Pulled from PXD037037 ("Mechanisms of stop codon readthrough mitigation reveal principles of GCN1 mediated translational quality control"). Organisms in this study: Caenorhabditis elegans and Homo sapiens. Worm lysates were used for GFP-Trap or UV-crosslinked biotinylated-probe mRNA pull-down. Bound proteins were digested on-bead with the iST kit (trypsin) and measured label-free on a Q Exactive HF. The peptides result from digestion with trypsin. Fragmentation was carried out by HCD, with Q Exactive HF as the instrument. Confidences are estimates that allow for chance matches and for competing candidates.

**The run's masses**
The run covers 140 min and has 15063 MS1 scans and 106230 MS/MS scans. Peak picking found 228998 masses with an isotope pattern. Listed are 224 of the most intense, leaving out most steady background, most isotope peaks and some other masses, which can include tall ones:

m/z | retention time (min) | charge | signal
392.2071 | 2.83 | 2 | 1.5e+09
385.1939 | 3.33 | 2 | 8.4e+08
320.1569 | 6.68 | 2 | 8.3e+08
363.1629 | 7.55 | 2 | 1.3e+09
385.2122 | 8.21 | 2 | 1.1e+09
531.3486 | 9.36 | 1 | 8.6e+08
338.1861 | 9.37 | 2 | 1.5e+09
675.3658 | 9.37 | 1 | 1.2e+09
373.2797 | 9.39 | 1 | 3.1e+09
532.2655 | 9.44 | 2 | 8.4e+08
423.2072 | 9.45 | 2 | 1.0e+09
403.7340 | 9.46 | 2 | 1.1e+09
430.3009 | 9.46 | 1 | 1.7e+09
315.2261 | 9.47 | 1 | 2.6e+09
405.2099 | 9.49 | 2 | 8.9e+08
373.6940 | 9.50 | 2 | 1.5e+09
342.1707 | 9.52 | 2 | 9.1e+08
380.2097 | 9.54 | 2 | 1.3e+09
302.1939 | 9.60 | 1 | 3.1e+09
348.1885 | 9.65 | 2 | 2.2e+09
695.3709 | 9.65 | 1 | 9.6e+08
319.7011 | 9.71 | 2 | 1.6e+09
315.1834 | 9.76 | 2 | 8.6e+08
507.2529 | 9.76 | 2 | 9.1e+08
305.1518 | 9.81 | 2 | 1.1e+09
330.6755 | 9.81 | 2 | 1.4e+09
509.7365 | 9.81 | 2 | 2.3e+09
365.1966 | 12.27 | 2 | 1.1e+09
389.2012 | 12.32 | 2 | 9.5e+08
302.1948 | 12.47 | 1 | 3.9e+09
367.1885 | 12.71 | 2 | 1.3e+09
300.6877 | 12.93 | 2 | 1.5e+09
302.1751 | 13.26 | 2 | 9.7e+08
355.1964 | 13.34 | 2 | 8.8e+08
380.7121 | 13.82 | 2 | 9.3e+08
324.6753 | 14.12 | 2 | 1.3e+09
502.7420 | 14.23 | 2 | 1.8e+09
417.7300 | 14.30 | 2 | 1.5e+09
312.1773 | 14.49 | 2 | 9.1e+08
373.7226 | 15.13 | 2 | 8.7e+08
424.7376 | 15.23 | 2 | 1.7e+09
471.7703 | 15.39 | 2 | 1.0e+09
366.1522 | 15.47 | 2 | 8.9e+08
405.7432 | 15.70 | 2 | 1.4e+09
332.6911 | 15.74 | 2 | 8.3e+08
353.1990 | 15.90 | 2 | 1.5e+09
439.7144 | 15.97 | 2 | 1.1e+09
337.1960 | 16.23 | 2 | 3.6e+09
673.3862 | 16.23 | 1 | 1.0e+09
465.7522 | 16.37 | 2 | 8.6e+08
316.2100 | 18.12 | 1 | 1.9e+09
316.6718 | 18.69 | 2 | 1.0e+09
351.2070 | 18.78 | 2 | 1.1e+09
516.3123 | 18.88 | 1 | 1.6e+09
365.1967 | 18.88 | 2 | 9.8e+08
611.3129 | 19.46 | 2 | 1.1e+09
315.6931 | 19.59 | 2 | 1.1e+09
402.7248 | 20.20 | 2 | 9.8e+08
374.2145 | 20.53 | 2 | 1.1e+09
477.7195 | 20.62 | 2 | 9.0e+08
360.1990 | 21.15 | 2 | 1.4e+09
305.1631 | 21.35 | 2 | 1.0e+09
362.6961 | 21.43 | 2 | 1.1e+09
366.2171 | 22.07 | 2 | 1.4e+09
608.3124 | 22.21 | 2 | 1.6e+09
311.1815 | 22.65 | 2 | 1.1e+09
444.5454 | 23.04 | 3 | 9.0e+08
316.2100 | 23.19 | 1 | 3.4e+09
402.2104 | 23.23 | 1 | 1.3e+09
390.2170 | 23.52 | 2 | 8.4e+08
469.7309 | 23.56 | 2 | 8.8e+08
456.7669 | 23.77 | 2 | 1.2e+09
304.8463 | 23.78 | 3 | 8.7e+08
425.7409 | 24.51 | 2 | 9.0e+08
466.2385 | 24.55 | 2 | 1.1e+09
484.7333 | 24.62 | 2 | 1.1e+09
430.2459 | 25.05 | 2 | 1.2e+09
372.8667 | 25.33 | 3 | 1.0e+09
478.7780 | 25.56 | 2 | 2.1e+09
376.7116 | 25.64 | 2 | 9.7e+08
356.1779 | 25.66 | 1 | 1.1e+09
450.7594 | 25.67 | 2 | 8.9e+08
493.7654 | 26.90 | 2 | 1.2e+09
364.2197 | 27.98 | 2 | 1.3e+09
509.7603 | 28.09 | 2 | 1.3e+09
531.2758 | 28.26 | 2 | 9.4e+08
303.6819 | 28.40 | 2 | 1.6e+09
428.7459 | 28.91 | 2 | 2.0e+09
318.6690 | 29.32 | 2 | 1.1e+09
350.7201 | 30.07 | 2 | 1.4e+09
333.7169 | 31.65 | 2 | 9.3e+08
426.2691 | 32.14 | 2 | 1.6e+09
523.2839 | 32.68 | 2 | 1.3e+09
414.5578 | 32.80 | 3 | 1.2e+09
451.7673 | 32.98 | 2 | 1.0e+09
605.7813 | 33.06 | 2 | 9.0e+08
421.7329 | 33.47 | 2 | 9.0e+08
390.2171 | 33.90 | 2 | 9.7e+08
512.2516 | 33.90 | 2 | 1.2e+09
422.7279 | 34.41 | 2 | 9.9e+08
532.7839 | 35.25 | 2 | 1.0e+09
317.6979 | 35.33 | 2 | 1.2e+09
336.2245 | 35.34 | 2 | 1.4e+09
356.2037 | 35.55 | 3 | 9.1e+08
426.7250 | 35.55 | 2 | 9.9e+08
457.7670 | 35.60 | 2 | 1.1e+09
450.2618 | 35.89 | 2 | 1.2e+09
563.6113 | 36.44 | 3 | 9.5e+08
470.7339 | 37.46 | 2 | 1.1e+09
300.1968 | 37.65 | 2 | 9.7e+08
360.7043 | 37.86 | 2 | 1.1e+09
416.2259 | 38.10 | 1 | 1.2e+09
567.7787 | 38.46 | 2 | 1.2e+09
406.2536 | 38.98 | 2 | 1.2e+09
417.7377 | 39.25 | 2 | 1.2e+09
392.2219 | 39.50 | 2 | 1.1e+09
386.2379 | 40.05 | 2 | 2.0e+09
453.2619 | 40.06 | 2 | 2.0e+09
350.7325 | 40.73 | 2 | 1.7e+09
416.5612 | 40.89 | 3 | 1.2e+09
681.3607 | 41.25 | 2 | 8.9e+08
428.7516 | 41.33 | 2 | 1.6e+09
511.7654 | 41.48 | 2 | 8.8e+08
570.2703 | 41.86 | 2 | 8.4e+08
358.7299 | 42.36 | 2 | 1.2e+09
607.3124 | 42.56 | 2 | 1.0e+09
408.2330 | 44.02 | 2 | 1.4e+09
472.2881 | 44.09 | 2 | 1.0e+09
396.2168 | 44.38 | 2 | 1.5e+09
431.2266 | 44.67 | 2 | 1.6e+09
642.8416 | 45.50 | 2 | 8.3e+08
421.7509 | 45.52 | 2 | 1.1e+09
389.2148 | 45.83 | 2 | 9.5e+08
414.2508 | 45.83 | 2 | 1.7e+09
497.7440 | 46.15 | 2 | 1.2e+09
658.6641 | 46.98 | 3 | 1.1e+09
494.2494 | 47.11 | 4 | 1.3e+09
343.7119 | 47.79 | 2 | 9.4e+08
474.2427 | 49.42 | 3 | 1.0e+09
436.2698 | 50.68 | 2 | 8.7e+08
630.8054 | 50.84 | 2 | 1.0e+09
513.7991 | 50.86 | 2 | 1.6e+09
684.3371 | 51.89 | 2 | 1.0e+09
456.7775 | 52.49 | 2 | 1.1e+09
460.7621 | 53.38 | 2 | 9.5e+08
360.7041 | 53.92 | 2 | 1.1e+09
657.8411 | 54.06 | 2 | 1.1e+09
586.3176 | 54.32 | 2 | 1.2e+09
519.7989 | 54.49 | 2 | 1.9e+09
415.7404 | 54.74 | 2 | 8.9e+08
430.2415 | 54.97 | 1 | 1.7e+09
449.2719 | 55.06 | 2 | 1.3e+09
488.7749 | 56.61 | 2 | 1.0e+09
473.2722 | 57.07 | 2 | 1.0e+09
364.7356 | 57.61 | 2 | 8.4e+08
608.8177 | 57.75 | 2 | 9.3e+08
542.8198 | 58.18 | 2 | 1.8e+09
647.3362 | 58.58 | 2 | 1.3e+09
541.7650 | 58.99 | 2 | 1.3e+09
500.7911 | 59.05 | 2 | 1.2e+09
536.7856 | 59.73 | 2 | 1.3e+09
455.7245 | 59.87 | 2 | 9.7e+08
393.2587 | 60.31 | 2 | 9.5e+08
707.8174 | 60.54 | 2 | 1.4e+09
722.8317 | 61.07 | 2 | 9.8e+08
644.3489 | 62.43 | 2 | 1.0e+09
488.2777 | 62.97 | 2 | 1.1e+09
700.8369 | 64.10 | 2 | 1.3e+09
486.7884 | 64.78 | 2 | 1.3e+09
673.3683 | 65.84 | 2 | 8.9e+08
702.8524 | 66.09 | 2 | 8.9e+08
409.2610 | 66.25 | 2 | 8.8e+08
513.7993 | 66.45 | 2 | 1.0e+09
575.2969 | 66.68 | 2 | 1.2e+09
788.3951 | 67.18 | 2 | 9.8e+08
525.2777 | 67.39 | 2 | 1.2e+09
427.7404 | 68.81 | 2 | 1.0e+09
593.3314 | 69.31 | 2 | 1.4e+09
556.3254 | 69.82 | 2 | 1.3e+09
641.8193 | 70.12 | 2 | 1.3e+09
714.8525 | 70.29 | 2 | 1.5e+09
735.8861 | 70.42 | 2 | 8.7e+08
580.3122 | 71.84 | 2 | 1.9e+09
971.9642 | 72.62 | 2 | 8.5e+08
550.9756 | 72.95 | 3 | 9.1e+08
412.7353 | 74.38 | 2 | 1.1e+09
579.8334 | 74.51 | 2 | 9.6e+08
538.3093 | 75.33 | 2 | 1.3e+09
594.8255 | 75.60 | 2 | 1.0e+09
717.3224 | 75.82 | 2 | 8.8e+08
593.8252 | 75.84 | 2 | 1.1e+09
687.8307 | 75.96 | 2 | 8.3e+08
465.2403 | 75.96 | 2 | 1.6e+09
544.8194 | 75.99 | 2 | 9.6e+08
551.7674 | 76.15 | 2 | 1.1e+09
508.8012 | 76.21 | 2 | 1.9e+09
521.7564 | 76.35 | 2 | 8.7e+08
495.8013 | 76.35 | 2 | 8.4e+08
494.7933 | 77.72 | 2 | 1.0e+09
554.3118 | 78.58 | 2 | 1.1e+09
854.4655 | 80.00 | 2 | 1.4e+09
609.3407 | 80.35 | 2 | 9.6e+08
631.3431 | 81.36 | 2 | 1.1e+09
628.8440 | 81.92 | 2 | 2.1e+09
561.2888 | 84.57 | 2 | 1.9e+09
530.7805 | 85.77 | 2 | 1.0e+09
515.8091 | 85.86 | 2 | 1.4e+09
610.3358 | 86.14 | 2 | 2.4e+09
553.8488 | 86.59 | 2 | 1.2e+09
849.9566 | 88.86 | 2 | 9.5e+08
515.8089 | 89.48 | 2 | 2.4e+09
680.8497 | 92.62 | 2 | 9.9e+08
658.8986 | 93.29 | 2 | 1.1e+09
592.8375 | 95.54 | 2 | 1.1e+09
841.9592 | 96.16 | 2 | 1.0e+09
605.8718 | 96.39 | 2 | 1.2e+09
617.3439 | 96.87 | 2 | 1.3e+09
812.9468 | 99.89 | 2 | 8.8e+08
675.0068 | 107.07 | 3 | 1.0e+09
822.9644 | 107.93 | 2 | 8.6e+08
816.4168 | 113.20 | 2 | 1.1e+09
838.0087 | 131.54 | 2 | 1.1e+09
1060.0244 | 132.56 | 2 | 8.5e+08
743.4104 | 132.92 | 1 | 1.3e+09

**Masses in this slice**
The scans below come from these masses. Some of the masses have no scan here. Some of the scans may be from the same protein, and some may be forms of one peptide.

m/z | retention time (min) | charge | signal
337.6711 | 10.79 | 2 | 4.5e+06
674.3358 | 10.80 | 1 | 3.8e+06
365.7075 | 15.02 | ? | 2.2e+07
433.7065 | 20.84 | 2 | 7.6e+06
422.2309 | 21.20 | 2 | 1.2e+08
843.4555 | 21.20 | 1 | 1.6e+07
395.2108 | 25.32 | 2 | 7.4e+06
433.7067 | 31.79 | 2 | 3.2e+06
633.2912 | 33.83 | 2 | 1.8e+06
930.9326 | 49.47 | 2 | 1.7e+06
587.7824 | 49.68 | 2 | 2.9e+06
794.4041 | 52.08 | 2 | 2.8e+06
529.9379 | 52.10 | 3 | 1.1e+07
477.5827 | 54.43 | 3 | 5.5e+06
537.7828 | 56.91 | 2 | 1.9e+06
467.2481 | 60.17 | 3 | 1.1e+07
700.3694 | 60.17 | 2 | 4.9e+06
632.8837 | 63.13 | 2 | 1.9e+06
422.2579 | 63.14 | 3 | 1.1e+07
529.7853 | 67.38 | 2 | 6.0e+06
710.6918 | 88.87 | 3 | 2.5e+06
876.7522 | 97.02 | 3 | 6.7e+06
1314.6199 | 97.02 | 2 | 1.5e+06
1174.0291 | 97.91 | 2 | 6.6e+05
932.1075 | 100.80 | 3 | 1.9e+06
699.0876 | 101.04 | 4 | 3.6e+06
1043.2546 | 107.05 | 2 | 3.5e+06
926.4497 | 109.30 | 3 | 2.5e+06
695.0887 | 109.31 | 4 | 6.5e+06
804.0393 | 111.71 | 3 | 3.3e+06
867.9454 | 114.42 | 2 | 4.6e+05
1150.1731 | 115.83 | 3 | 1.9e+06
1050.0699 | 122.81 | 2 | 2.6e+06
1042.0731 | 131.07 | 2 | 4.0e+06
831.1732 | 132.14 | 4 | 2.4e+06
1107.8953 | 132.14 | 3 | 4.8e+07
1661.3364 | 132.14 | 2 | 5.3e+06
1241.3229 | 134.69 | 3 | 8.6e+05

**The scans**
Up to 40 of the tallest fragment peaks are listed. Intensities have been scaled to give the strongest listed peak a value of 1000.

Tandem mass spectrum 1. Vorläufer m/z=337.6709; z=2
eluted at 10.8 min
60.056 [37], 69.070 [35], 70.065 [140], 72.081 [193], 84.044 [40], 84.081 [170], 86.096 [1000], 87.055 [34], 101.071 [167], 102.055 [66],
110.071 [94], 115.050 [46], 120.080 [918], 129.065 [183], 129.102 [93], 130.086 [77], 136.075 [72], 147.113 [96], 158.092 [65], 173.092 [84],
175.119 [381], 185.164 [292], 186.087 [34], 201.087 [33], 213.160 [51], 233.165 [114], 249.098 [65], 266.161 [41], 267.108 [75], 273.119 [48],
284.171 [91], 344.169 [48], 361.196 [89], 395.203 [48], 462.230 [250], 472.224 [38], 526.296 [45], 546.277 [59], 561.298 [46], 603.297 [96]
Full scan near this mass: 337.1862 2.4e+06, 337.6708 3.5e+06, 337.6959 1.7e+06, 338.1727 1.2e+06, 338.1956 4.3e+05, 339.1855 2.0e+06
Peak assignments: 101.07: a_2, 129.07: b_2, 158.09: a_3, 175.12: y_1, 186.09: b_3, 472.22: y_4-NH3, 546.28: y_5, 603.30: y_6
Sequence: AGGAWGR
Confidence: 0.90
Alternatives: AGGAGWR 0.10
The order of two neighbouring residues is in doubt.
Protein: NACHT, LRR and PYD domains-containing protein 1 (NLRP1, Q9C000, Homo sapiens)

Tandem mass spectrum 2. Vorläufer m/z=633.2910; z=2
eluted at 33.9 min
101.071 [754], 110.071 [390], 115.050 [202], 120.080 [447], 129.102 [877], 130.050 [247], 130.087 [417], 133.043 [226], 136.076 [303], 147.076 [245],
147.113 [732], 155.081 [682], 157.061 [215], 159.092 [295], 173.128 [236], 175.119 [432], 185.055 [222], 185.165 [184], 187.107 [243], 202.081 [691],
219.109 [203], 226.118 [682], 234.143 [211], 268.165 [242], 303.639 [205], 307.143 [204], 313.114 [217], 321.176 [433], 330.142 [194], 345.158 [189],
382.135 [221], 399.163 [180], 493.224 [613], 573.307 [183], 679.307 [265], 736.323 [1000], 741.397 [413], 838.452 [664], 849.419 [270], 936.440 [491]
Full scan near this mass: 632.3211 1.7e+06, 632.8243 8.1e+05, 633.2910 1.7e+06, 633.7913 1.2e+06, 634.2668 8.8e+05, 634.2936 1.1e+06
Peak assignments: 101.07: immonium Q, 129.10: y_1-H2O, 130.09: y_1-NH3, 147.11: y_1, 159.09: immonium W, 185.06: b_2-NH3, 202.08: b_2, 234.14: y_2, 313.11: b_3-NH3, 321.18: y_3, 330.14: b_3, 399.16: b_4-H2O, 493.22: y_5, 679.31: y_6, 736.32: y_7, 849.42: y_8, 936.44: y_9
Sequence: SNQSLGWGDSSK
Confidence: 0.99
Protein: Trinucleotide repeat-containing gene 6A protein (TNRC6A, Q8NDV7, Homo sapiens)

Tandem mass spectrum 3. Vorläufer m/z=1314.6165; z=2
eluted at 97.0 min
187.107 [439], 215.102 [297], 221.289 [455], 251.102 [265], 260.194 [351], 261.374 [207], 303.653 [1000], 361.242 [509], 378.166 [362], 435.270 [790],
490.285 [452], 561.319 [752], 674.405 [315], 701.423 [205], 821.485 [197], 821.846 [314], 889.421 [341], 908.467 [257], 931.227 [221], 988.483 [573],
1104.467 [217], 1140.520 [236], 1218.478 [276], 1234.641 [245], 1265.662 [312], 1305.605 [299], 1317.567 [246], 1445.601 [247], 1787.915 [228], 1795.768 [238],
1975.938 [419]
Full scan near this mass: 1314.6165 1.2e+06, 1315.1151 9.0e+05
Peak assignments: 187.11: a_2, 215.10: b_2, 251.10: YS internal, 260.19: y_2, 361.24: y_3, 378.17: b_3, 490.29: y_4, 561.32: y_5, 674.41: y_6, 821.49: y_7, 821.85: b_15-H2O++, 889.42: y_15++, 988.48: y_17++, 1218.48: b_11, 1305.61: precursor-H2O++, 1317.57: b_12, 1445.60: b_13, 1975.94: y_17
Sequence: DVYSSTPTHDDVQQSFFLAETLK
Confidence: 0.90
Protein: Mannosyl-oligosaccharide 1,2-alpha-mannosidase IB (MAN1A2, O60476, Homo sapiens)

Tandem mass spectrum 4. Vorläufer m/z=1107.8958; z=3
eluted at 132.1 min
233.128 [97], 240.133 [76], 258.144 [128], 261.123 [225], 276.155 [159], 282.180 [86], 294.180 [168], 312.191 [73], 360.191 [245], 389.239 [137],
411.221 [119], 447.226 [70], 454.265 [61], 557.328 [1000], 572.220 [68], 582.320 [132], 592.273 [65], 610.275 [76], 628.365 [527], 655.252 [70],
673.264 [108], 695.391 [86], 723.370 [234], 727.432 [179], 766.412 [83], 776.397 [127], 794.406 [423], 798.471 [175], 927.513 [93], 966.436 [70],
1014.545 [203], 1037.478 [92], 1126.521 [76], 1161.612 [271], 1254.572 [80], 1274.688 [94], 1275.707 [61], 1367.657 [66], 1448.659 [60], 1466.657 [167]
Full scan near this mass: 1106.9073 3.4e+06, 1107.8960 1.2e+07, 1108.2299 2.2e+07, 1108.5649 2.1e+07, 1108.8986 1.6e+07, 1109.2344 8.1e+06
Peak assignments: 233.13: a_2, 240.13: APA internal, 258.14: y_2-H2O, 261.12: b_2, 276.16: y_2, 282.18: LAP internal, 294.18: TPL-H2O internal, 312.19: TPL internal, 360.19: b_3, 389.24: y_3, 411.22: LAPE internal, 447.23: b_4, 454.27: PLTAA internal, 557.33: y_5, 572.22: PESEE internal, 582.32: PLTAAQ internal, 592.27: b_5-H2O, 628.37: y_6, 673.26: PESEET internal, 723.37: b_6, 727.43: y_7, 766.41: a_7, 776.40: b_7-H2O, 794.41: b_7, 798.47: y_8, 927.51: y_9, 1014.55: y_10, 1161.61: y_11, 1274.69: y_12, 1448.66: b_13-H2O, 1466.66: b_13
Sequence: PYVSYLAPESEETPLTAAQLFSEAVAPAIEK
Confidence: 0.99
Protein: Large ribosomal subunit protein mL41 (MRPL41, Q8IXM3, Homo sapiens)

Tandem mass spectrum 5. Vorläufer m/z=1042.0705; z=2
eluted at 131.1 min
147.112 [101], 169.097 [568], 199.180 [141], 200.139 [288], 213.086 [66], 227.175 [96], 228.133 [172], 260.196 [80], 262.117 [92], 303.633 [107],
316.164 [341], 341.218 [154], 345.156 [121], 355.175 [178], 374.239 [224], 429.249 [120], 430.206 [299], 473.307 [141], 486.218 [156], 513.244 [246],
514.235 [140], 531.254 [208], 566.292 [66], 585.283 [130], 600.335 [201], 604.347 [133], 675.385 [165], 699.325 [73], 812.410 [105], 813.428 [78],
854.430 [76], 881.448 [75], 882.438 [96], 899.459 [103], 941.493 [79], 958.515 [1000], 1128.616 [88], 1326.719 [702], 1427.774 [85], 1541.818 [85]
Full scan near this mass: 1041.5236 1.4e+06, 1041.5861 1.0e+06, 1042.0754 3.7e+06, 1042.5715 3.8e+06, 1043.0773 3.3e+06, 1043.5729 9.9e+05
Peak assignments: 147.11: y_1, 169.10: PA internal, 199.18: a_2, 200.14: NL-CO internal, 227.18: b_2, 228.13: NL internal, 260.20: y_2, 262.12: FN internal, 316.16: PAF internal, 345.16: MVN internal, 355.18: PWA internal, 374.24: y_3, 429.25: LPAF internal, 430.21: PAFN internal, 473.31: y_4, 486.22: PWAM internal, 531.25: PAFNT internal, 585.28: PWAMV internal, 604.35: y_5, 675.39: y_6, 699.33: PWAMVN internal, 941.49: y_8-NH3, 958.52: y_8, 1128.62: y_10, 1326.72: y_12, 1427.77: y_13, 1541.82: y_14
Sequence: LLPAFNTPTGIPWAMVNLK
Confidence: 0.99
Protein: Mannosyl-oligosaccharide 1,2-alpha-mannosidase IB (MAN1A2, O60476, Homo sapiens)

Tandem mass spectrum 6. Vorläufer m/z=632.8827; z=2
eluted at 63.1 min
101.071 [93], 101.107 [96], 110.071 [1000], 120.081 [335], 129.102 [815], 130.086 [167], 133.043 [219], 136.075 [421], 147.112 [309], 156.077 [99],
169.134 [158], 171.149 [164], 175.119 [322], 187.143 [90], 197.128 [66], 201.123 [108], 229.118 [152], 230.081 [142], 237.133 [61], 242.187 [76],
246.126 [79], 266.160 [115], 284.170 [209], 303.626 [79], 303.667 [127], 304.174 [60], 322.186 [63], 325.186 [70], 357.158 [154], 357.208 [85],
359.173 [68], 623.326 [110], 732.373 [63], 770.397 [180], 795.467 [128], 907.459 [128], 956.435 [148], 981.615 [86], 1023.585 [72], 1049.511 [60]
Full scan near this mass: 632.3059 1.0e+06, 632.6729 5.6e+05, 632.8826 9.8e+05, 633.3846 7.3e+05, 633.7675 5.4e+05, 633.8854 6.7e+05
Peak assignments: 101.11: a_1, 110.07: immonium H, 129.10: y_1-H2O, 130.09: y_1-NH3, 147.11: y_1, 242.19: b_2, 266.16: y_2-H2O, 284.17: y_2, 357.21: b_3, 795.47: y_7, 981.62: b_9, 1023.59: y_9
Sequence: KLDIGLELVHK
Confidence: 0.99
Protein: Tudor and KH domain-containing protein (TDRKH, Q9Y2W6, Homo sapiens)
Probable co-eluting peptide: C(+57.02)PVHFYWVR [z=2] - 175.12: y_1, 357.16: b_3, 623.33: y_4, 770.40: y_5, 907.46: y_6

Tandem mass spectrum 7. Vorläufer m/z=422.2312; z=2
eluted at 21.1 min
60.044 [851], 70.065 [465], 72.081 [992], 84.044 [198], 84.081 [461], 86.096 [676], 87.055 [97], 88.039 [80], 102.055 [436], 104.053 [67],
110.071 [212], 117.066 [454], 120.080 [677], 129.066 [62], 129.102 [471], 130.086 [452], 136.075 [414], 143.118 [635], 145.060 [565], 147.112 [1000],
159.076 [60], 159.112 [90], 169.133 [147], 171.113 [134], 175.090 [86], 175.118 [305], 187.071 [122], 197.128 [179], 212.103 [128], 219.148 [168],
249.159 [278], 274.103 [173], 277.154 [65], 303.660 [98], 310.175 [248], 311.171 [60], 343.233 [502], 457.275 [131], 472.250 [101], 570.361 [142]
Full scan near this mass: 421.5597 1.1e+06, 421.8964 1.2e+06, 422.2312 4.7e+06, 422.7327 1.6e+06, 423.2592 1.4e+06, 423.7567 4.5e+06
Peak assignments: 60.04: a_1, 70.07: immonium P, 72.08: immonium V, 84.04: immonium E-H2O, 84.08: immonium K-NH3, 86.10: immonium L/I, 87.06: immonium N, 102.06: immonium E, 117.07: a_2, 129.10: y_1-H2O, 130.09: y_1-NH3, 145.06: b_2, 147.11: y_1, 159.08: GE-CO internal, 169.13: PV-CO internal, 187.07: GE internal, 197.13: PV internal, 212.10: NP internal, 274.10: b_3, 311.17: NPV internal, 343.23: y_3, 457.28: y_4, 570.36: y_5
Sequence: SGEINPVK
Confidence: 0.99
Protein: Splicing factor, arginine/serine-rich 19 (SCAF1, Q9H7N4, Homo sapiens) (or a close relative)

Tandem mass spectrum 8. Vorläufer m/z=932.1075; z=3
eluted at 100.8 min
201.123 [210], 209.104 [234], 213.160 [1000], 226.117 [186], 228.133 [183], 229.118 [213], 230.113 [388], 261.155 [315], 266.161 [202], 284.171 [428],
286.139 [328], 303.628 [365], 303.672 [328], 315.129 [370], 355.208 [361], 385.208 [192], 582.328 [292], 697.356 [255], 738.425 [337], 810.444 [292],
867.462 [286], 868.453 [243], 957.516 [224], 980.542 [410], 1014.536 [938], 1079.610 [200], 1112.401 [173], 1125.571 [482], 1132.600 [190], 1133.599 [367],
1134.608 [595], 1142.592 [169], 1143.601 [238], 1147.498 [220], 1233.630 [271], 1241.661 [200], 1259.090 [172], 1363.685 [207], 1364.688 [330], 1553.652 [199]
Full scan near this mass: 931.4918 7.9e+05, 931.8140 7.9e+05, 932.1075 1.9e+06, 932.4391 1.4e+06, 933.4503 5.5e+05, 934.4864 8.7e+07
Peak assignments: 213.16: b_2, 266.16: y_2-H2O, 284.17: y_2, 355.21: y_3, 582.33: y_5, 697.36: y_6, 810.44: y_7, 957.52: y_8, 1014.54: y_9, 1125.57: y_10-NH3, 1142.59: y_10, 1143.60: y_10 isotope, 1241.66: y_11, 1553.65: b_13
Sequence: LVVEM(+15.99)GGR(+0.98)C(+57.02)EFEEVQGFLDQVAHK
Confidence: 0.80
Protein: Large ribosomal subunit protein uL16m (MRPL16, Q9NX20, Homo sapiens), if the peptide is right

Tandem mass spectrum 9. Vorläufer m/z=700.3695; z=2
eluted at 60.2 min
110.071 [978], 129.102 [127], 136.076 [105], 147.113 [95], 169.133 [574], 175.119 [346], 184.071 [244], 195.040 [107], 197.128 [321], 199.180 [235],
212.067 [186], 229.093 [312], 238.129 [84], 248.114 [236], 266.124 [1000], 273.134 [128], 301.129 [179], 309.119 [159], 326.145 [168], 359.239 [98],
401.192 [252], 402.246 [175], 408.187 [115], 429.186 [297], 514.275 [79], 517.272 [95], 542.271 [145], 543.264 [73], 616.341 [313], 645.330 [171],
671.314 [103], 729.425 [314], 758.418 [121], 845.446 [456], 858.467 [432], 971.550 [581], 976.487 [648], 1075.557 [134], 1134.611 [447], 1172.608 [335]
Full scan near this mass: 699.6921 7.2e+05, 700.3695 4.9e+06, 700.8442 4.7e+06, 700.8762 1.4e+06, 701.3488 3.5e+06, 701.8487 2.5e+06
Peak assignments: 110.07: immonium H, 136.08: immonium Y, 175.12: y_1, 238.13: a_3, 248.11: b_3-H2O, 266.12: b_3, 273.13: HY-CO internal, 301.13: HY internal, 359.24: y_3, 401.19: a_4, 429.19: b_4, 514.28: a_5, 542.27: b_5, 616.34: y_6, 671.31: b_6, 729.43: y_7, 858.47: y_8, 971.55: y_9, 1134.61: y_10
Sequence: AGHYLELGAEIAR
Confidence: 0.99
Protein: Mannosyl-oligosaccharide 1,2-alpha-mannosidase IB (MAN1A2, O60476, Homo sapiens)
Probable co-eluting peptide: NNPVMSLQDQVR [z=2] - 229.09: b_2, 326.15: b_3, 402.25: y_3, 517.27: y_4, 645.33: y_5, 758.42: y_6, 845.45: y_7, 976.49: y_8, 1075.56: y_9, 1172.61: y_10

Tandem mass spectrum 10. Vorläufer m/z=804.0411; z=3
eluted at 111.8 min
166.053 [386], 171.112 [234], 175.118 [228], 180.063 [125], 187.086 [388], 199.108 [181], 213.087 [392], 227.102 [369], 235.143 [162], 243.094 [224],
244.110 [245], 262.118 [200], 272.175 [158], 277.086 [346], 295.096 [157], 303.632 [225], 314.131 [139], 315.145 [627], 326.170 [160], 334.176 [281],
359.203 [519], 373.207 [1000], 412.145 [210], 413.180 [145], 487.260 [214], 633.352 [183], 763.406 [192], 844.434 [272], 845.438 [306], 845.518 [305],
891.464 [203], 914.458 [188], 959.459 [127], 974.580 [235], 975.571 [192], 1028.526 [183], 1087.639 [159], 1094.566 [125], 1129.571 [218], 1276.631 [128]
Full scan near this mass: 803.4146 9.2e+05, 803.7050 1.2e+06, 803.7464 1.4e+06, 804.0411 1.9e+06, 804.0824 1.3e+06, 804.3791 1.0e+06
Peak assignments: 175.12: y_1, 315.15: b_3, 359.20: y_3, 487.26: y_4, 763.41: y_6, 891.46: y_7, 1028.53: y_8, 1129.57: y_9, 1276.63: y_10
Sequence: AGWLDSELN(+0.98)M(+15.99)FTHQYLQPSR
Confidence: 0.65
Alternatives: AGWLDSELNM(+15.99)FTHQYLQPSR at M+1 0.10
A deamidated peptide is hard to tell from a heavier isotope of the unmodified one.
Protein: Mitofusin-2 (MFN2, O95140, Homo sapiens), if the peptide is right

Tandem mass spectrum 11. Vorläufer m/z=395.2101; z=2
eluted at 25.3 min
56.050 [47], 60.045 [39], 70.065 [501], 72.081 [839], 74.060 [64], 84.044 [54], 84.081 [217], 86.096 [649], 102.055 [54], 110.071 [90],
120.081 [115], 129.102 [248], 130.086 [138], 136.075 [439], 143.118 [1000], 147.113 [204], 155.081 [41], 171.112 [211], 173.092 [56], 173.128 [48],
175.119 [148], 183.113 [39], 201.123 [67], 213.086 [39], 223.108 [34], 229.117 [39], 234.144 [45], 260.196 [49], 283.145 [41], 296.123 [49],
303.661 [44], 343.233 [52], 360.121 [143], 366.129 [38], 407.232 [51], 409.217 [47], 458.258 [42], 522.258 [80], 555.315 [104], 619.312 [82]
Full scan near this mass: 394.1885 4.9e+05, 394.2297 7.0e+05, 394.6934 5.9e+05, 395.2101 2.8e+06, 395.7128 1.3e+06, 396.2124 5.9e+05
Peak assignments: 70.07: immonium P, 72.08: immonium V, 84.08: immonium K-NH3, 86.10: immonium L/I, 129.10: y_1-H2O, 130.09: y_1-NH3, 143.12: a_2, 147.11: y_1, 171.11: b_2, 213.09: PD internal, 260.20: y_2, 343.23: y_3-CH4SO, 360.12: PDM(+15.99) internal, 407.23: y_3, 458.26: y_4-CH4SO, 522.26: y_4, 555.32: y_5-CH4SO, 619.31: y_5
Sequence: AVPDM(+15.99)LK
Confidence: 0.99
Protein: Tudor and KH domain-containing protein (TDRKH, Q9Y2W6, Homo sapiens)

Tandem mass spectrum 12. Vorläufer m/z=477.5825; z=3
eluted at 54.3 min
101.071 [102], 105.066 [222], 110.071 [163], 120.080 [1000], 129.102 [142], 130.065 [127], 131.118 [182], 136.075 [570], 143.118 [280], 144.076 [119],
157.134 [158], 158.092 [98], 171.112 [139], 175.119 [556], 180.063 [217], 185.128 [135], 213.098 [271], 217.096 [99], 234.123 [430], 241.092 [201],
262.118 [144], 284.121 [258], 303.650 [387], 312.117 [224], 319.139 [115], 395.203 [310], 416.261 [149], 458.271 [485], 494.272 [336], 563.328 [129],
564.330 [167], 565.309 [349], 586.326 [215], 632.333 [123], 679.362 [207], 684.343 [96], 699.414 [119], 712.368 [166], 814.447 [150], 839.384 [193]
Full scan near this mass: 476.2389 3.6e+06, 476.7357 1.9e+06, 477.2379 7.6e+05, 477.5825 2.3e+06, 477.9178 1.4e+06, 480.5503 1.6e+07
Peak assignments: 101.07: immonium Q, 120.08: immonium F, 158.09: y_1-NH3, 175.12: y_1, 234.12: a_2, 262.12: b_2, 319.14: b_3, 458.27: y_3, 586.33: y_4, 699.41: y_5, 814.45: y_6
Sequence: NFGIGQDIQPK(+58.01)R
Confidence: 0.75
Protein: Large ribosomal subunit protein eL8 (RPL7A, P62424, Homo sapiens), if the peptide is right

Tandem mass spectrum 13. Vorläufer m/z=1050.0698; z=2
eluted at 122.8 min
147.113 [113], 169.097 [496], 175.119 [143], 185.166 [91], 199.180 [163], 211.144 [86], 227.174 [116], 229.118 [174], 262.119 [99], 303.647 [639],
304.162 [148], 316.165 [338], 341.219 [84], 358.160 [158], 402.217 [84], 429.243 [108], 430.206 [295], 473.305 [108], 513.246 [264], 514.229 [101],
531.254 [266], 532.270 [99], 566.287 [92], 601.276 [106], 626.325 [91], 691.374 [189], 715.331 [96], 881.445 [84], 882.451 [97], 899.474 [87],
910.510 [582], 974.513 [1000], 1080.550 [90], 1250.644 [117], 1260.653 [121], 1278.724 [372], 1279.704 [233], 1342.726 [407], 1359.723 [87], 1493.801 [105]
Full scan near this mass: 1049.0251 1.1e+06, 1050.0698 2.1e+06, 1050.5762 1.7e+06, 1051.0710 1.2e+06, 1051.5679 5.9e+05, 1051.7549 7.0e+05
Relative to scan 5, this peptide measures about 16.00 Da heavier. The peaks in common include that scan's b_2, y_1 and y_4. Shifted by that mass: that scan's y_6 to 691.37, y_8 to 974.51, y_12 to 1342.73.
Peak assignments: 147.11: y_1, 199.18: a_2, 227.17: b_2, 316.17: PAF internal, 430.21: PAFN internal, 473.31: y_4, 531.25: PAFNT internal, 601.28: PWAM(+15.99)V internal, 691.37: y_6, 910.51: y_8-CH4SO, 974.51: y_8, 1278.72: y_12-CH4SO, 1342.73: y_12, 1493.80: y_14-CH4SO
Sequence: LLPAFNTPTGIPWAM(+15.99)VNLK
Confidence: 0.90
Protein: Mannosyl-oligosaccharide 1,2-alpha-mannosidase IB (MAN1A2, O60476, Homo sapiens)

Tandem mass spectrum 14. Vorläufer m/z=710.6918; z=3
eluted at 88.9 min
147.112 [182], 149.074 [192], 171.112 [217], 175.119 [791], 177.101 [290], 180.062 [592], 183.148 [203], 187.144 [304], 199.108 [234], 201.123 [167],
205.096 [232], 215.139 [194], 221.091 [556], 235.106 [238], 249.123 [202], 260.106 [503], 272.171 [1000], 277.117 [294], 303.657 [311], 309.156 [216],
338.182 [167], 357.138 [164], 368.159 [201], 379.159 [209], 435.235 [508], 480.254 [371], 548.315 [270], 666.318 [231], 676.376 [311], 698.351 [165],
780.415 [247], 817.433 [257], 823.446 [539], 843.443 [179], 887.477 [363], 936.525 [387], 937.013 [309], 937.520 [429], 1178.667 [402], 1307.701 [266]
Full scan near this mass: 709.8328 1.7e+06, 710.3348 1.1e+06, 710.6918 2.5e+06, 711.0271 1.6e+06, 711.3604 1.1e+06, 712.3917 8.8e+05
Peak assignments: 171.11: PT-CO internal, 175.12: y_1, 177.10: GF-CO internal, 199.11: PT internal, 205.10: GF internal, 221.09: b_2, 249.12: FE-CO internal, 272.17: y_2, 277.12: FE internal, 368.16: b_3, 435.24: y_3, 548.32: y_4, 676.38: y_5, 817.43: y_13++, 823.45: y_6, 936.53: y_7, 937.52: y_7 isotope, 1178.67: y_9, 1307.70: y_10
Sequence: YGFEPTQEGK(+57.02)LFQLYPR
Confidence: 0.75
Protein: Large ribosomal subunit protein mL41 (MRPL41, Q8IXM3, Homo sapiens), if the peptide is right

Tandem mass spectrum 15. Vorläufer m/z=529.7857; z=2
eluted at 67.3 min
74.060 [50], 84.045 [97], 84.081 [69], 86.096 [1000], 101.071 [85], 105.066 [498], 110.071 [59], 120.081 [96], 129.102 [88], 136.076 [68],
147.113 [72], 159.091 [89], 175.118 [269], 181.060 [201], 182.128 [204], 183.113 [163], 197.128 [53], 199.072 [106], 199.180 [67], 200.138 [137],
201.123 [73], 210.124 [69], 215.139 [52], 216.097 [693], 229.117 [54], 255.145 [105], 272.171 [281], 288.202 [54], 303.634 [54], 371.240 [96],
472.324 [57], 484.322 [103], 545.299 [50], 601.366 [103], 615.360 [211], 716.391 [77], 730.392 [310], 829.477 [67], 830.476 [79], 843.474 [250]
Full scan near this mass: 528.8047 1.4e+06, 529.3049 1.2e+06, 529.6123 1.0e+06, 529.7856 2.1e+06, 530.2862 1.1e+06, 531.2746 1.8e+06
Peak assignments: 84.05: immonium Q-NH3, 86.10: immonium L/I, 101.07: immonium Q, 175.12: y_1, 197.13: VP internal, 199.07: b_2-NH3, 201.12: ID-CO internal, 216.10: b_2, 229.12: ID internal, 255.15: y_2-NH3, 272.17: y_2, 371.24: y_3, 484.32: y_4, 615.36: y_5, 730.39: y_6, 843.47: y_7
Sequence: SQIDMLVPR
Confidence: 0.99
Protein: Mitofusin-2 (MFN2, O95140, Homo sapiens)
Probable co-eluting peptide: QVLDEALLR [z=2] - 288.20: y_2, 472.32: y_4, 601.37: y_5, 716.39: y_6, 829.48: y_7

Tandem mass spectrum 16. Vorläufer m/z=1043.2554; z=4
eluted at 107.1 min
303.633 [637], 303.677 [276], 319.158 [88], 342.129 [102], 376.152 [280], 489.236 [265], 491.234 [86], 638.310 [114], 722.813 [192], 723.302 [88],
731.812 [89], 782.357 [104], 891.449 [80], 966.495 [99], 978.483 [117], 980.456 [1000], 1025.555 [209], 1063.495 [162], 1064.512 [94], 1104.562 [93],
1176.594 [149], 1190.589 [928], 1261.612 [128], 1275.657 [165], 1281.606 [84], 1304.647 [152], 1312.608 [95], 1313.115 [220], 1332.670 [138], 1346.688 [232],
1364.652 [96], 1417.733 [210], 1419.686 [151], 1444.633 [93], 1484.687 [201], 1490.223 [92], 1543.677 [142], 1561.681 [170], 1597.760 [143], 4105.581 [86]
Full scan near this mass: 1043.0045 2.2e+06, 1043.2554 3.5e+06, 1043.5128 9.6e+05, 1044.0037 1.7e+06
Peak assignments: 342.13: PED internal, 722.81: b_12-H2O++, 723.30: b_12-NH3++, 731.81: b_12++, 782.36: y_6, 980.46: y_8, 1190.59: y_10, 1261.61: y_11, 1312.61: b_23++, 1313.12: b_23++ isotope, 1332.67: y_12, 1444.63: b_12-H2O, 1543.68: b_13-H2O, 1561.68: b_13
Sequence: LVNEM(+15.99)TQHYENSVPEDLTVHVGDIVAAPLPTNGSWYR at M+2
Confidence: 0.60
Protein: Tudor and KH domain-containing protein (TDRKH, Q9Y2W6, Homo sapiens), if the peptide is right

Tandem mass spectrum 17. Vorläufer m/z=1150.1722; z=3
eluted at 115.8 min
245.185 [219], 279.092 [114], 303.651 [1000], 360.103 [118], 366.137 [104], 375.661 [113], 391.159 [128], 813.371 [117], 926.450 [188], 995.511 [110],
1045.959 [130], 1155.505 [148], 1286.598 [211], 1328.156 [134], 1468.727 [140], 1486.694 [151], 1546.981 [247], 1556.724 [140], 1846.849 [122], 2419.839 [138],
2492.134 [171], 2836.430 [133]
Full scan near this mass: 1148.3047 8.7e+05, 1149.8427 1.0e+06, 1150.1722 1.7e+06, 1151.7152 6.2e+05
Peak assignments: 245.19: y_2, 360.10: EDD internal, 813.37: b_8, 926.45: b_9, 1155.51: b_11-H2O, 1286.60: b_12
Sequence: SSGEITHTLSC(+57.02)LSLSEAASM(+15.99)SGDDNLEDDYLL at M+2
Confidence: 0.55
Alternatives: SSGEITHTLSC(+57.02)LSLSEAASM(+15.99)SGDDN(+0.98)LEDDYLL at M+1 0.05
A deamidated peptide is hard to tell from a heavier isotope of the unmodified one.
Protein: Tudor and KH domain-containing protein (TDRKH, Q9Y2W6, Homo sapiens), if the peptide is right

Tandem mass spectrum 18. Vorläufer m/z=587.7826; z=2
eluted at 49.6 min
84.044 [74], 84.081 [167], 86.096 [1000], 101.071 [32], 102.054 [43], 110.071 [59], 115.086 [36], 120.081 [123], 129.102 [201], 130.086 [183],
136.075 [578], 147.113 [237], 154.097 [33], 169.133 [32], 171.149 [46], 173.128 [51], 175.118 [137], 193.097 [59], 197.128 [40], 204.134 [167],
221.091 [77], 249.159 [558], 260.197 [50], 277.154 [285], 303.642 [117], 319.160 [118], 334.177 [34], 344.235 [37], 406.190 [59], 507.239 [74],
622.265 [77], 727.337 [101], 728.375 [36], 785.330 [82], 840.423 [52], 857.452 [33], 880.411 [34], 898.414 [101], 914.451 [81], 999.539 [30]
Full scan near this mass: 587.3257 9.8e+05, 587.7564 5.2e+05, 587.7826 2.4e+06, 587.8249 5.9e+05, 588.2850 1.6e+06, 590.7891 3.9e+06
Peak assignments: 84.08: immonium K-NH3, 86.10: immonium L/I, 129.10: y_1-H2O, 130.09: y_1-NH3, 136.08: immonium Y, 147.11: y_1, 204.13: y_2, 249.16: a_2, 277.15: b_2, 319.16: y_3, 406.19: y_4, 507.24: y_5, 622.27: y_6, 785.33: y_7, 880.41: y_8-H2O, 898.41: y_8
Sequence: IYLYDTSN(+0.98)GK
Confidence: 0.99
Protein: Tudor and KH domain-containing protein (TDRKH, Q9Y2W6, Homo sapiens)

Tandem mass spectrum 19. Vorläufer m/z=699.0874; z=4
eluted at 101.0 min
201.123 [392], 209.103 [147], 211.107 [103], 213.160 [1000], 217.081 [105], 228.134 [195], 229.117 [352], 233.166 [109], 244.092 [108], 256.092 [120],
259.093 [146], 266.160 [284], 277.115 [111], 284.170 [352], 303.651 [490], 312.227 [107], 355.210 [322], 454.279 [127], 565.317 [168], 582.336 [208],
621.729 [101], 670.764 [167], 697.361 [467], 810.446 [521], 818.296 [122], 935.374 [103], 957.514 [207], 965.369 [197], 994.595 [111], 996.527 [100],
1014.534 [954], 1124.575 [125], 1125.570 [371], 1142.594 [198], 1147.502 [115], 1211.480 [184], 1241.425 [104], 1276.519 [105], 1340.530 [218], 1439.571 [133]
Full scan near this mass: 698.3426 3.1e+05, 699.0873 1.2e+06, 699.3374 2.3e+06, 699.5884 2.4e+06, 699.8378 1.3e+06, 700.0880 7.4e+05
Peak assignments: 201.12: VE-CO internal, 209.10: AH internal, 211.11: VE-H2O internal, 213.16: b_2, 228.13: VQ internal, 229.12: VE internal, 244.09: DQ internal, 259.09: EE internal, 266.16: y_2-H2O, 277.12: EF internal, 284.17: y_2, 312.23: b_3, 355.21: y_3, 454.28: y_4, 582.34: y_5, 697.36: y_6, 810.45: y_7, 957.51: y_8, 996.53: y_9-H2O, 1014.53: y_9, 1124.58: y_10-H2O, 1125.57: y_10-NH3, 1142.59: y_10
Sequence: LVVEM(+15.99)GGRC(+57.02)EFEEVQGFLDQVAHK
Confidence: 0.99
Protein: Large ribosomal subunit protein uL16m (MRPL16, Q9NX20, Homo sapiens)

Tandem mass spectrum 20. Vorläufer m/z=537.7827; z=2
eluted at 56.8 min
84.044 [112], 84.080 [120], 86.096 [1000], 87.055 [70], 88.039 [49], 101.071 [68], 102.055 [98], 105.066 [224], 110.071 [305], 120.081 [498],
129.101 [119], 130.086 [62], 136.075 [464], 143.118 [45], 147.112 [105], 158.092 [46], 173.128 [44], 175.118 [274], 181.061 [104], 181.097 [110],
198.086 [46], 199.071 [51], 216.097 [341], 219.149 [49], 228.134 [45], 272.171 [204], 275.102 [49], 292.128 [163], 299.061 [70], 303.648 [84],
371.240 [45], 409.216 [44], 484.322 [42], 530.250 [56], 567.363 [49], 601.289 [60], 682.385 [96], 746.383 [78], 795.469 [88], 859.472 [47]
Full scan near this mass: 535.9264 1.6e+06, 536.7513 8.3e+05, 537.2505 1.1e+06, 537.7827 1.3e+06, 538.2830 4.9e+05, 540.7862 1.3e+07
Compared with scan 15, the neutral mass is about 15.99 Da heavier. The peaks in common include that scan's b_2, y_1, y_2, y_3 and y_4. Shifted by that mass: scan 15's y_6 to 746.38, y_7 to 859.47.
Peak assignments: 84.04: immonium Q-NH3, 86.10: immonium L/I, 88.04: immonium D, 101.07: immonium Q, 158.09: y_1-NH3, 175.12: y_1, 198.09: b_2-H2O, 199.07: b_2-NH3, 216.10: b_2, 272.17: y_2, 371.24: y_3, 484.32: y_4, 567.36: y_5-CH4SO, 682.39: y_6-CH4SO, 746.38: y_6, 795.47: y_7-CH4SO, 859.47: y_7
Sequence: SQIDM(+15.99)LVPR
Confidence: 0.99
Protein: Mitofusin-2 (MFN2, O95140, Homo sapiens)

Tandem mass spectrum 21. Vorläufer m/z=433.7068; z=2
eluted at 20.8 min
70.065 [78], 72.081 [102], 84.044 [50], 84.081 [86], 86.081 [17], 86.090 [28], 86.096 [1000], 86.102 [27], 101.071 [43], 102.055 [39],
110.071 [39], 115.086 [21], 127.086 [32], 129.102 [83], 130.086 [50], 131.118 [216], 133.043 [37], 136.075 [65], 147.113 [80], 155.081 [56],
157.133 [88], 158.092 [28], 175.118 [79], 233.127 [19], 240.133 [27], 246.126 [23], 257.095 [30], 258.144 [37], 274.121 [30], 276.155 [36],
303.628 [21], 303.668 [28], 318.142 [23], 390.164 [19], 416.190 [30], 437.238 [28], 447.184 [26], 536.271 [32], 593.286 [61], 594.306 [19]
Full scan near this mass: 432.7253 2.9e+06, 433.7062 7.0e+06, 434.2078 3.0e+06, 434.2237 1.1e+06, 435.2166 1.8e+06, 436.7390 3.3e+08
Peak assignments: 70.07: immonium P, 84.04: immonium E-H2O, 84.08: immonium K-NH3, 86.10: immonium L/I, 102.06: immonium E, 127.09: GP-CO internal, 129.10: y_1-H2O, 130.09: y_1-NH3, 133.04: immonium C(cam), 136.08: immonium Y, 147.11: y_1, 155.08: GP internal, 246.13: a_2, 258.14: y_2-H2O, 274.12: b_2, 276.16: y_2, 318.14: GPY internal, 390.16: PYE internal, 447.18: GPYE internal, 536.27: y_4, 593.29: y_5
Sequence: LC(+57.02)GPYEK
Confidence: 0.95
Protein: Heat shock protein 105 kDa (HSPH1, Q92598, Homo sapiens)

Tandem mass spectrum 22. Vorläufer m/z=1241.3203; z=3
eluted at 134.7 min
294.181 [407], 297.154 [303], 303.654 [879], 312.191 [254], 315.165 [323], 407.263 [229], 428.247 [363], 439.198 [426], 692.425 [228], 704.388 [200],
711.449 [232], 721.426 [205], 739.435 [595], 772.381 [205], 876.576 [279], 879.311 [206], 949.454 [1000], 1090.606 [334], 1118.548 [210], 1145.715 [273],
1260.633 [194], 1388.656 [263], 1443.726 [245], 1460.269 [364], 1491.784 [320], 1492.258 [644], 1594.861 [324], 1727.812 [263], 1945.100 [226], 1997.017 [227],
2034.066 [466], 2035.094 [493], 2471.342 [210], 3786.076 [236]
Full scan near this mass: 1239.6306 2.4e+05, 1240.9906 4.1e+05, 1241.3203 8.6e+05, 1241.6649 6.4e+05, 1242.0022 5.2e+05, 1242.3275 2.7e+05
Peak assignments: 294.18: y_2, 297.15: b_3-H2O, 312.19: LPT internal, 315.17: b_3, 407.26: y_3, 428.25: b_4, 439.20: PPPM(+15.99) internal, 692.43: y_6, 721.43: b_7-H2O, 739.44: b_7, 1145.72: y_11, 1443.73: y_27++, 1492.26: y_28++, 1594.86: y_15, 2034.07: y_20
Sequence: VSQLPTLPPPM(+15.99)PWN(+0.98)LPAGVDC(+57.02)TTSGVLALTALLFK
Confidence: 0.85
Protein: Splicing factor, arginine/serine-rich 19 (SCAF1, Q9H7N4, Homo sapiens)

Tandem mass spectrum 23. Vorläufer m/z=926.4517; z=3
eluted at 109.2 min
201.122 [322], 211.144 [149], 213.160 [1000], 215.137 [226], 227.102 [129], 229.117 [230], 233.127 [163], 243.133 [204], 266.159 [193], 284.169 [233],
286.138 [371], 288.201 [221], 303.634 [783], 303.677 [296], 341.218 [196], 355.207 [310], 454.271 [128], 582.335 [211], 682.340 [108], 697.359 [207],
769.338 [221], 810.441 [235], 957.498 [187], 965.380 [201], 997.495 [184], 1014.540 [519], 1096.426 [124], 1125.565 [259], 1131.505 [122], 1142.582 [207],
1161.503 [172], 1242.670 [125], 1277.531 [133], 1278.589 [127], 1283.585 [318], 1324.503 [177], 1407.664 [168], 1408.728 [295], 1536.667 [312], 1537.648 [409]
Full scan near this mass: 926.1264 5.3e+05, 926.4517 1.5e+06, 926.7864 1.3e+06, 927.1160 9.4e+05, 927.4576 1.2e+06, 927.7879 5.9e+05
Compared with scan 19, this peptide measures about 15.99 Da lighter. Recurring here: scan 19's y_3, y_4, y_5, y_6, y_7, y_8, y_9 and y_10.
Peak assignments: 201.12: VE-CO internal, 213.16: b_2, 229.12: VE internal, 266.16: y_2-H2O, 284.17: y_2, 355.21: y_3, 454.27: y_4, 582.34: y_5, 697.36: y_6, 810.44: y_7, 957.50: y_8, 997.50: y_9-NH3, 1014.54: y_9, 1125.57: y_10-NH3, 1131.51: b_10, 1142.58: y_10, 1278.59: b_11, 1407.66: b_12, 1536.67: b_13
Sequence: LVVEMGGRC(+57.02)EFEEVQGFLDQVAHK
Confidence: 0.99
Protein: Large ribosomal subunit protein uL16m (MRPL16, Q9NX20, Homo sapiens)

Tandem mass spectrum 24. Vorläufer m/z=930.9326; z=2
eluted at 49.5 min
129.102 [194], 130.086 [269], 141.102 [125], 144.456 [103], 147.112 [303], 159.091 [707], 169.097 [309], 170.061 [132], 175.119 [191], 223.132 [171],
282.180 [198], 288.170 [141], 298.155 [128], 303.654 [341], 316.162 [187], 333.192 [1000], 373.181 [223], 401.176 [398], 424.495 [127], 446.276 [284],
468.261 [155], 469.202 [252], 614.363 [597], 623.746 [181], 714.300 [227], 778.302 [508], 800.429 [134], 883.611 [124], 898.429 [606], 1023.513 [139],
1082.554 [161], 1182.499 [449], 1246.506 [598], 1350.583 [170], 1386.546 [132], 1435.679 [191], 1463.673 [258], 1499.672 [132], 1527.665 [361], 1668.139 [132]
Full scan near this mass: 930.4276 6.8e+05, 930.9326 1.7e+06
Peak assignments: 129.10: y_1-H2O, 130.09: y_1-NH3, 141.10: PA-CO internal, 147.11: y_1, 159.09: immonium W, 169.10: PA internal, 282.18: PAL internal, 316.16: y_2-NH3, 333.19: y_2, 373.18: a_3, 401.18: b_3, 446.28: y_3, 468.26: PALW internal, 469.20: PGGAGE internal, 614.36: y_5, 623.75: b_12++, 714.30: b_6-CH4SO, 778.30: b_6, 800.43: y_7, 898.43: precursor-CH4SO++, 1082.55: y_11, 1182.50: b_12-CH4SO, 1246.51: b_12, 1350.58: b_14-CH4SO, 1463.67: b_15-CH4SO, 1499.67: a_15, 1527.67: b_15
Sequence: REDM(+15.99)TEPGGAGEPALWK at M+1
Confidence: 0.90
Protein: Tudor and KH domain-containing protein (TDRKH, Q9Y2W6, Homo sapiens)

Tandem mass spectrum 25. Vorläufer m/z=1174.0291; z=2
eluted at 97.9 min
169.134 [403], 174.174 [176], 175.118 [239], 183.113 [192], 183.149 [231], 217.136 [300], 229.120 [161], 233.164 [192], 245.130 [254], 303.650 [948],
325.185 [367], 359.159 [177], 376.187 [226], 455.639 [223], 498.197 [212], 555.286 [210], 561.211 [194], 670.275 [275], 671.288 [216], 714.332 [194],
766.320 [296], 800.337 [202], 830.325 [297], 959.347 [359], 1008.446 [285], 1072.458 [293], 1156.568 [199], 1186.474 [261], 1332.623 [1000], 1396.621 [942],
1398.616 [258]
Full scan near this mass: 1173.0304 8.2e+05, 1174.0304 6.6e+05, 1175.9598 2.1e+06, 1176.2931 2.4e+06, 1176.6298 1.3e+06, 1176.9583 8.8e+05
Peak assignments: 217.14: a_2, 245.13: b_2, 325.19: PLN internal, 359.16: y_3-NH3, 376.19: y_3, 670.28: y_5, 766.32: y_6-CH4SO, 830.33: y_6, 959.35: y_7, 1008.45: y_8-CH4SO, 1072.46: y_8, 1186.47: y_9, 1332.62: y_11-CH4SO, 1396.62: y_11
Sequence: LMSSNSTDLPLNIEC(+57.02)FM(+15.99)NDK at M+2
Confidence: 0.90
Protein: Heat shock protein 105 kDa (HSPH1, Q92598, Homo sapiens)

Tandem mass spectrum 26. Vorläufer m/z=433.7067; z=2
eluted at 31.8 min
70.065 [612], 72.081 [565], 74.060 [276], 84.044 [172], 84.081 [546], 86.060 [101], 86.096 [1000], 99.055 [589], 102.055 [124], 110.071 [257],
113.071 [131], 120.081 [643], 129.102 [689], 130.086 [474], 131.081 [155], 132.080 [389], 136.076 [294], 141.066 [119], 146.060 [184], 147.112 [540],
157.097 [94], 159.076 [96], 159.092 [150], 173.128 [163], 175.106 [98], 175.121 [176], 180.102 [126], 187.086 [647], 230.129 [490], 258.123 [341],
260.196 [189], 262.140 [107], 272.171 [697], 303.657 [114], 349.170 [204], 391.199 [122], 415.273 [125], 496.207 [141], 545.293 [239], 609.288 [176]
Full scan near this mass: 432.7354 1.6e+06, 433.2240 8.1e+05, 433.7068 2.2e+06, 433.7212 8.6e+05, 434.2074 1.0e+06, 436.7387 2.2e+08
Peak assignments: 84.08: immonium K-NH3, 86.10: immonium L/I, 129.10: y_1-H2O, 130.09: y_1-NH3, 147.11: y_1, 159.09: immonium W, 230.13: a_2, 258.12: b_2, 262.14: y_2, 349.17: y_3, 496.21: y_4, 545.29: y_5-CH4SO, 609.29: y_5
Sequence: AWLM(+15.99)SDK
Confidence: 0.99
Protein: Mannosyl-oligosaccharide 1,2-alpha-mannosidase IB (MAN1A2, O60476, Homo sapiens) (or a close relative)

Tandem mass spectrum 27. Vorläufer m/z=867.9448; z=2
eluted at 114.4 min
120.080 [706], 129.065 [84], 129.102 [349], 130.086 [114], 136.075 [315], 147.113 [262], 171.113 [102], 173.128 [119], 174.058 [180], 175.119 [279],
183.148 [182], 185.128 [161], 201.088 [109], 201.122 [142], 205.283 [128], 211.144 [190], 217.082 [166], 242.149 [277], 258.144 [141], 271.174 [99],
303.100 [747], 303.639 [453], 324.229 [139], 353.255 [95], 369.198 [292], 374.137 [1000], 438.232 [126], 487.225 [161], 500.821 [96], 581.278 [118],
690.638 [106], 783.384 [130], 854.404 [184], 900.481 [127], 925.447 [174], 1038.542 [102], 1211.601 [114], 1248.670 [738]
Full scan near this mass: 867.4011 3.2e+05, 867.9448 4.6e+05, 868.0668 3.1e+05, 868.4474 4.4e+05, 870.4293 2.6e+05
Peak assignments: 174.06: b_1, 175.12: y_1, 183.15: LP-CO internal, 185.13: AL internal, 201.09: EA internal, 211.14: LP internal, 303.10: b_2, 324.23: LPL internal, 369.20: y_3, 374.14: b_3, 487.23: b_4, 581.28: y_5, 783.38: y_7, 854.40: y_8, 925.45: y_9, 1038.54: y_10, 1248.67: y_12
Sequence: (+42.01)-MEALPLLAATTPDHGR
Confidence: 0.99
Protein: Peroxiredoxin-4 (PRDX4, Q13162, Homo sapiens)

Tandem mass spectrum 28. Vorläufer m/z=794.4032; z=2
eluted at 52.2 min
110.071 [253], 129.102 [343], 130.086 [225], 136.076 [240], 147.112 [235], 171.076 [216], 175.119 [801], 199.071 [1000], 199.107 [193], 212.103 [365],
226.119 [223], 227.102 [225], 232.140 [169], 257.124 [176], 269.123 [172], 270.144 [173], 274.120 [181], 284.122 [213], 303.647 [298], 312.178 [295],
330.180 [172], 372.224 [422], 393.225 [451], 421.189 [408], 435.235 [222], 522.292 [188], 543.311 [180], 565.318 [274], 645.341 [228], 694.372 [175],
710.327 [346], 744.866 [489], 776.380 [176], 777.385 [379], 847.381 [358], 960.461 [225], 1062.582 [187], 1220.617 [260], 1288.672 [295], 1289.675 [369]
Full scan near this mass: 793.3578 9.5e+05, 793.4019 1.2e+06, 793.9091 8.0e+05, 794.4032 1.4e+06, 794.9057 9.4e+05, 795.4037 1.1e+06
Peak assignments: 110.07: immonium H, 175.12: y_1, 212.10: b_2, 269.12: b_3, 312.18: y_2, 710.33: y_6, 847.38: y_7, 960.46: y_8, 1220.62: y_10
Sequence: NPGVFLIHGPDEHR
Confidence: 0.99
Protein: Mannosyl-oligosaccharide 1,2-alpha-mannosidase IB (MAN1A2, O60476, Homo sapiens)

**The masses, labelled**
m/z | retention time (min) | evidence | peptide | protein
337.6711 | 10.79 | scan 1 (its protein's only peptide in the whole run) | AGGAWGR | NLRP1 (rests on one peptide)
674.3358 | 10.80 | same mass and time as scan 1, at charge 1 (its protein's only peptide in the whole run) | AGGAWGR | NLRP1 (rests on one peptide)
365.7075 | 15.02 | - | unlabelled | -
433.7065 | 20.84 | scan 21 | LC(+57.02)GPYEK | HSPH1
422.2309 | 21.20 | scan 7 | SGEINPVK | SCAF1 (or a close relative)
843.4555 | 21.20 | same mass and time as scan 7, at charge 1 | SGEINPVK | SCAF1 (or a close relative)
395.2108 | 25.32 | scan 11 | AVPDM(+15.99)LK | TDRKH
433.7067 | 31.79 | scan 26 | AWLM(+15.99)SDK | MAN1A2 (or a close relative)
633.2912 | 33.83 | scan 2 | SNQSLGWGDSSK | TNRC6A
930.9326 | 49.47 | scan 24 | REDM(+15.99)TEPGGAGEPALWK at M+1 | TDRKH
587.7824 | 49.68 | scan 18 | IYLYDTSN(+0.98)GK | TDRKH
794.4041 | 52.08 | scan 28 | NPGVFLIHGPDEHR | MAN1A2
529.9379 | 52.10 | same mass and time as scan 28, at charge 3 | NPGVFLIHGPDEHR | MAN1A2
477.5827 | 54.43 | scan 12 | NFGIGQDIQPK(+58.01)R (uncertain) | RPL7A, if the peptide is right
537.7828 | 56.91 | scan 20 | SQIDM(+15.99)LVPR | MFN2
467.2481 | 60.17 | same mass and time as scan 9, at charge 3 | AGHYLELGAEIAR | MAN1A2
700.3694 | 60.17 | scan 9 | AGHYLELGAEIAR | MAN1A2
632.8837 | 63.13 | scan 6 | KLDIGLELVHK | TDRKH
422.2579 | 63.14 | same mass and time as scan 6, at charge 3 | KLDIGLELVHK | TDRKH
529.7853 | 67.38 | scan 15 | SQIDMLVPR | MFN2
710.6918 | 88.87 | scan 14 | YGFEPTQEGK(+57.02)LFQLYPR (uncertain) | MRPL41, if the peptide is right
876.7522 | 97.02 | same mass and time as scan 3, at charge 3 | DVYSSTPTHDDVQQSFFLAETLK | MAN1A2
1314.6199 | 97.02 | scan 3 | DVYSSTPTHDDVQQSFFLAETLK | MAN1A2
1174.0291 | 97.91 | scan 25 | LMSSNSTDLPLNIEC(+57.02)FM(+15.99)NDK at M+2 | HSPH1
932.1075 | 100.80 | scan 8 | LVVEM(+15.99)GGR(+0.98)C(+57.02)EFEEVQGFLDQVAHK (uncertain) | MRPL16, if the peptide is right
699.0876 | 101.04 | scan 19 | LVVEM(+15.99)GGRC(+57.02)EFEEVQGFLDQVAHK | MRPL16
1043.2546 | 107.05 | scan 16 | LVNEM(+15.99)TQHYENSVPEDLTVHVGDIVAAPLPTNGSWYR at M+2 (uncertain) | TDRKH, if the peptide is right
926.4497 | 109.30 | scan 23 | LVVEMGGRC(+57.02)EFEEVQGFLDQVAHK | MRPL16
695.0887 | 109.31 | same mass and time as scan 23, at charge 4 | LVVEMGGRC(+57.02)EFEEVQGFLDQVAHK | MRPL16
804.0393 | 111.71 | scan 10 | AGWLDSELN(+0.98)M(+15.99)FTHQYLQPSR (uncertain) | MFN2, if the peptide is right
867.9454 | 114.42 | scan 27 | (+42.01)-MEALPLLAATTPDHGR | PRDX4
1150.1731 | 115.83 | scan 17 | SSGEITHTLSC(+57.02)LSLSEAASM(+15.99)SGDDNLEDDYLL at M+2 (uncertain) | TDRKH, if the peptide is right
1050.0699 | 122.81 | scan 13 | LLPAFNTPTGIPWAM(+15.99)VNLK | MAN1A2
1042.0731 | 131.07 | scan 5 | LLPAFNTPTGIPWAMVNLK | MAN1A2
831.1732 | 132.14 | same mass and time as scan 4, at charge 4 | PYVSYLAPESEETPLTAAQLFSEAVAPAIEK | MRPL41
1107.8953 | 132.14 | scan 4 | PYVSYLAPESEETPLTAAQLFSEAVAPAIEK | MRPL41
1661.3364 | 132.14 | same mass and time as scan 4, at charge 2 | PYVSYLAPESEETPLTAAQLFSEAVAPAIEK | MRPL41
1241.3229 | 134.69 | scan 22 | VSQLPTLPPPM(+15.99)PWN(+0.98)LPAGVDC(+57.02)TTSGVLALTALLFK | SCAF1

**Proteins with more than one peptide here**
- Scans 3, 5, 9, 13, 26 and 28: 5 peptides of Mannosyl-oligosaccharide 1,2-alpha-mannosidase IB (MAN1A2, O60476, Homo sapiens). These scans cover residues 86-99, 298-316, 408-414, 480-492 and 576-598 of its 641 residues. 1 of the peptides could also come from a close relative.
- Scans 6, 11, 18 and 24: 4 peptides of Tudor and KH domain-containing protein (TDRKH, Q9Y2W6, Homo sapiens). These scans cover residues 222-238, 469-489 and 504-510 of its 561 residues. Scans 16 and 17 may belong here too.
- Scans 7 and 22: 2 peptides of Splicing factor, arginine/serine-rich 19 (SCAF1, Q9H7N4, Homo sapiens). These scans cover residues 1078-1112 and 1255-1262 of its 1312 residues. 1 of the peptides could also come from a close relative.
- Scans 21 and 25: 2 peptides of Heat shock protein 105 kDa (HSPH1, Q92598, Homo sapiens). These scans cover residues 276-295 and 649-655 of its 858 residues.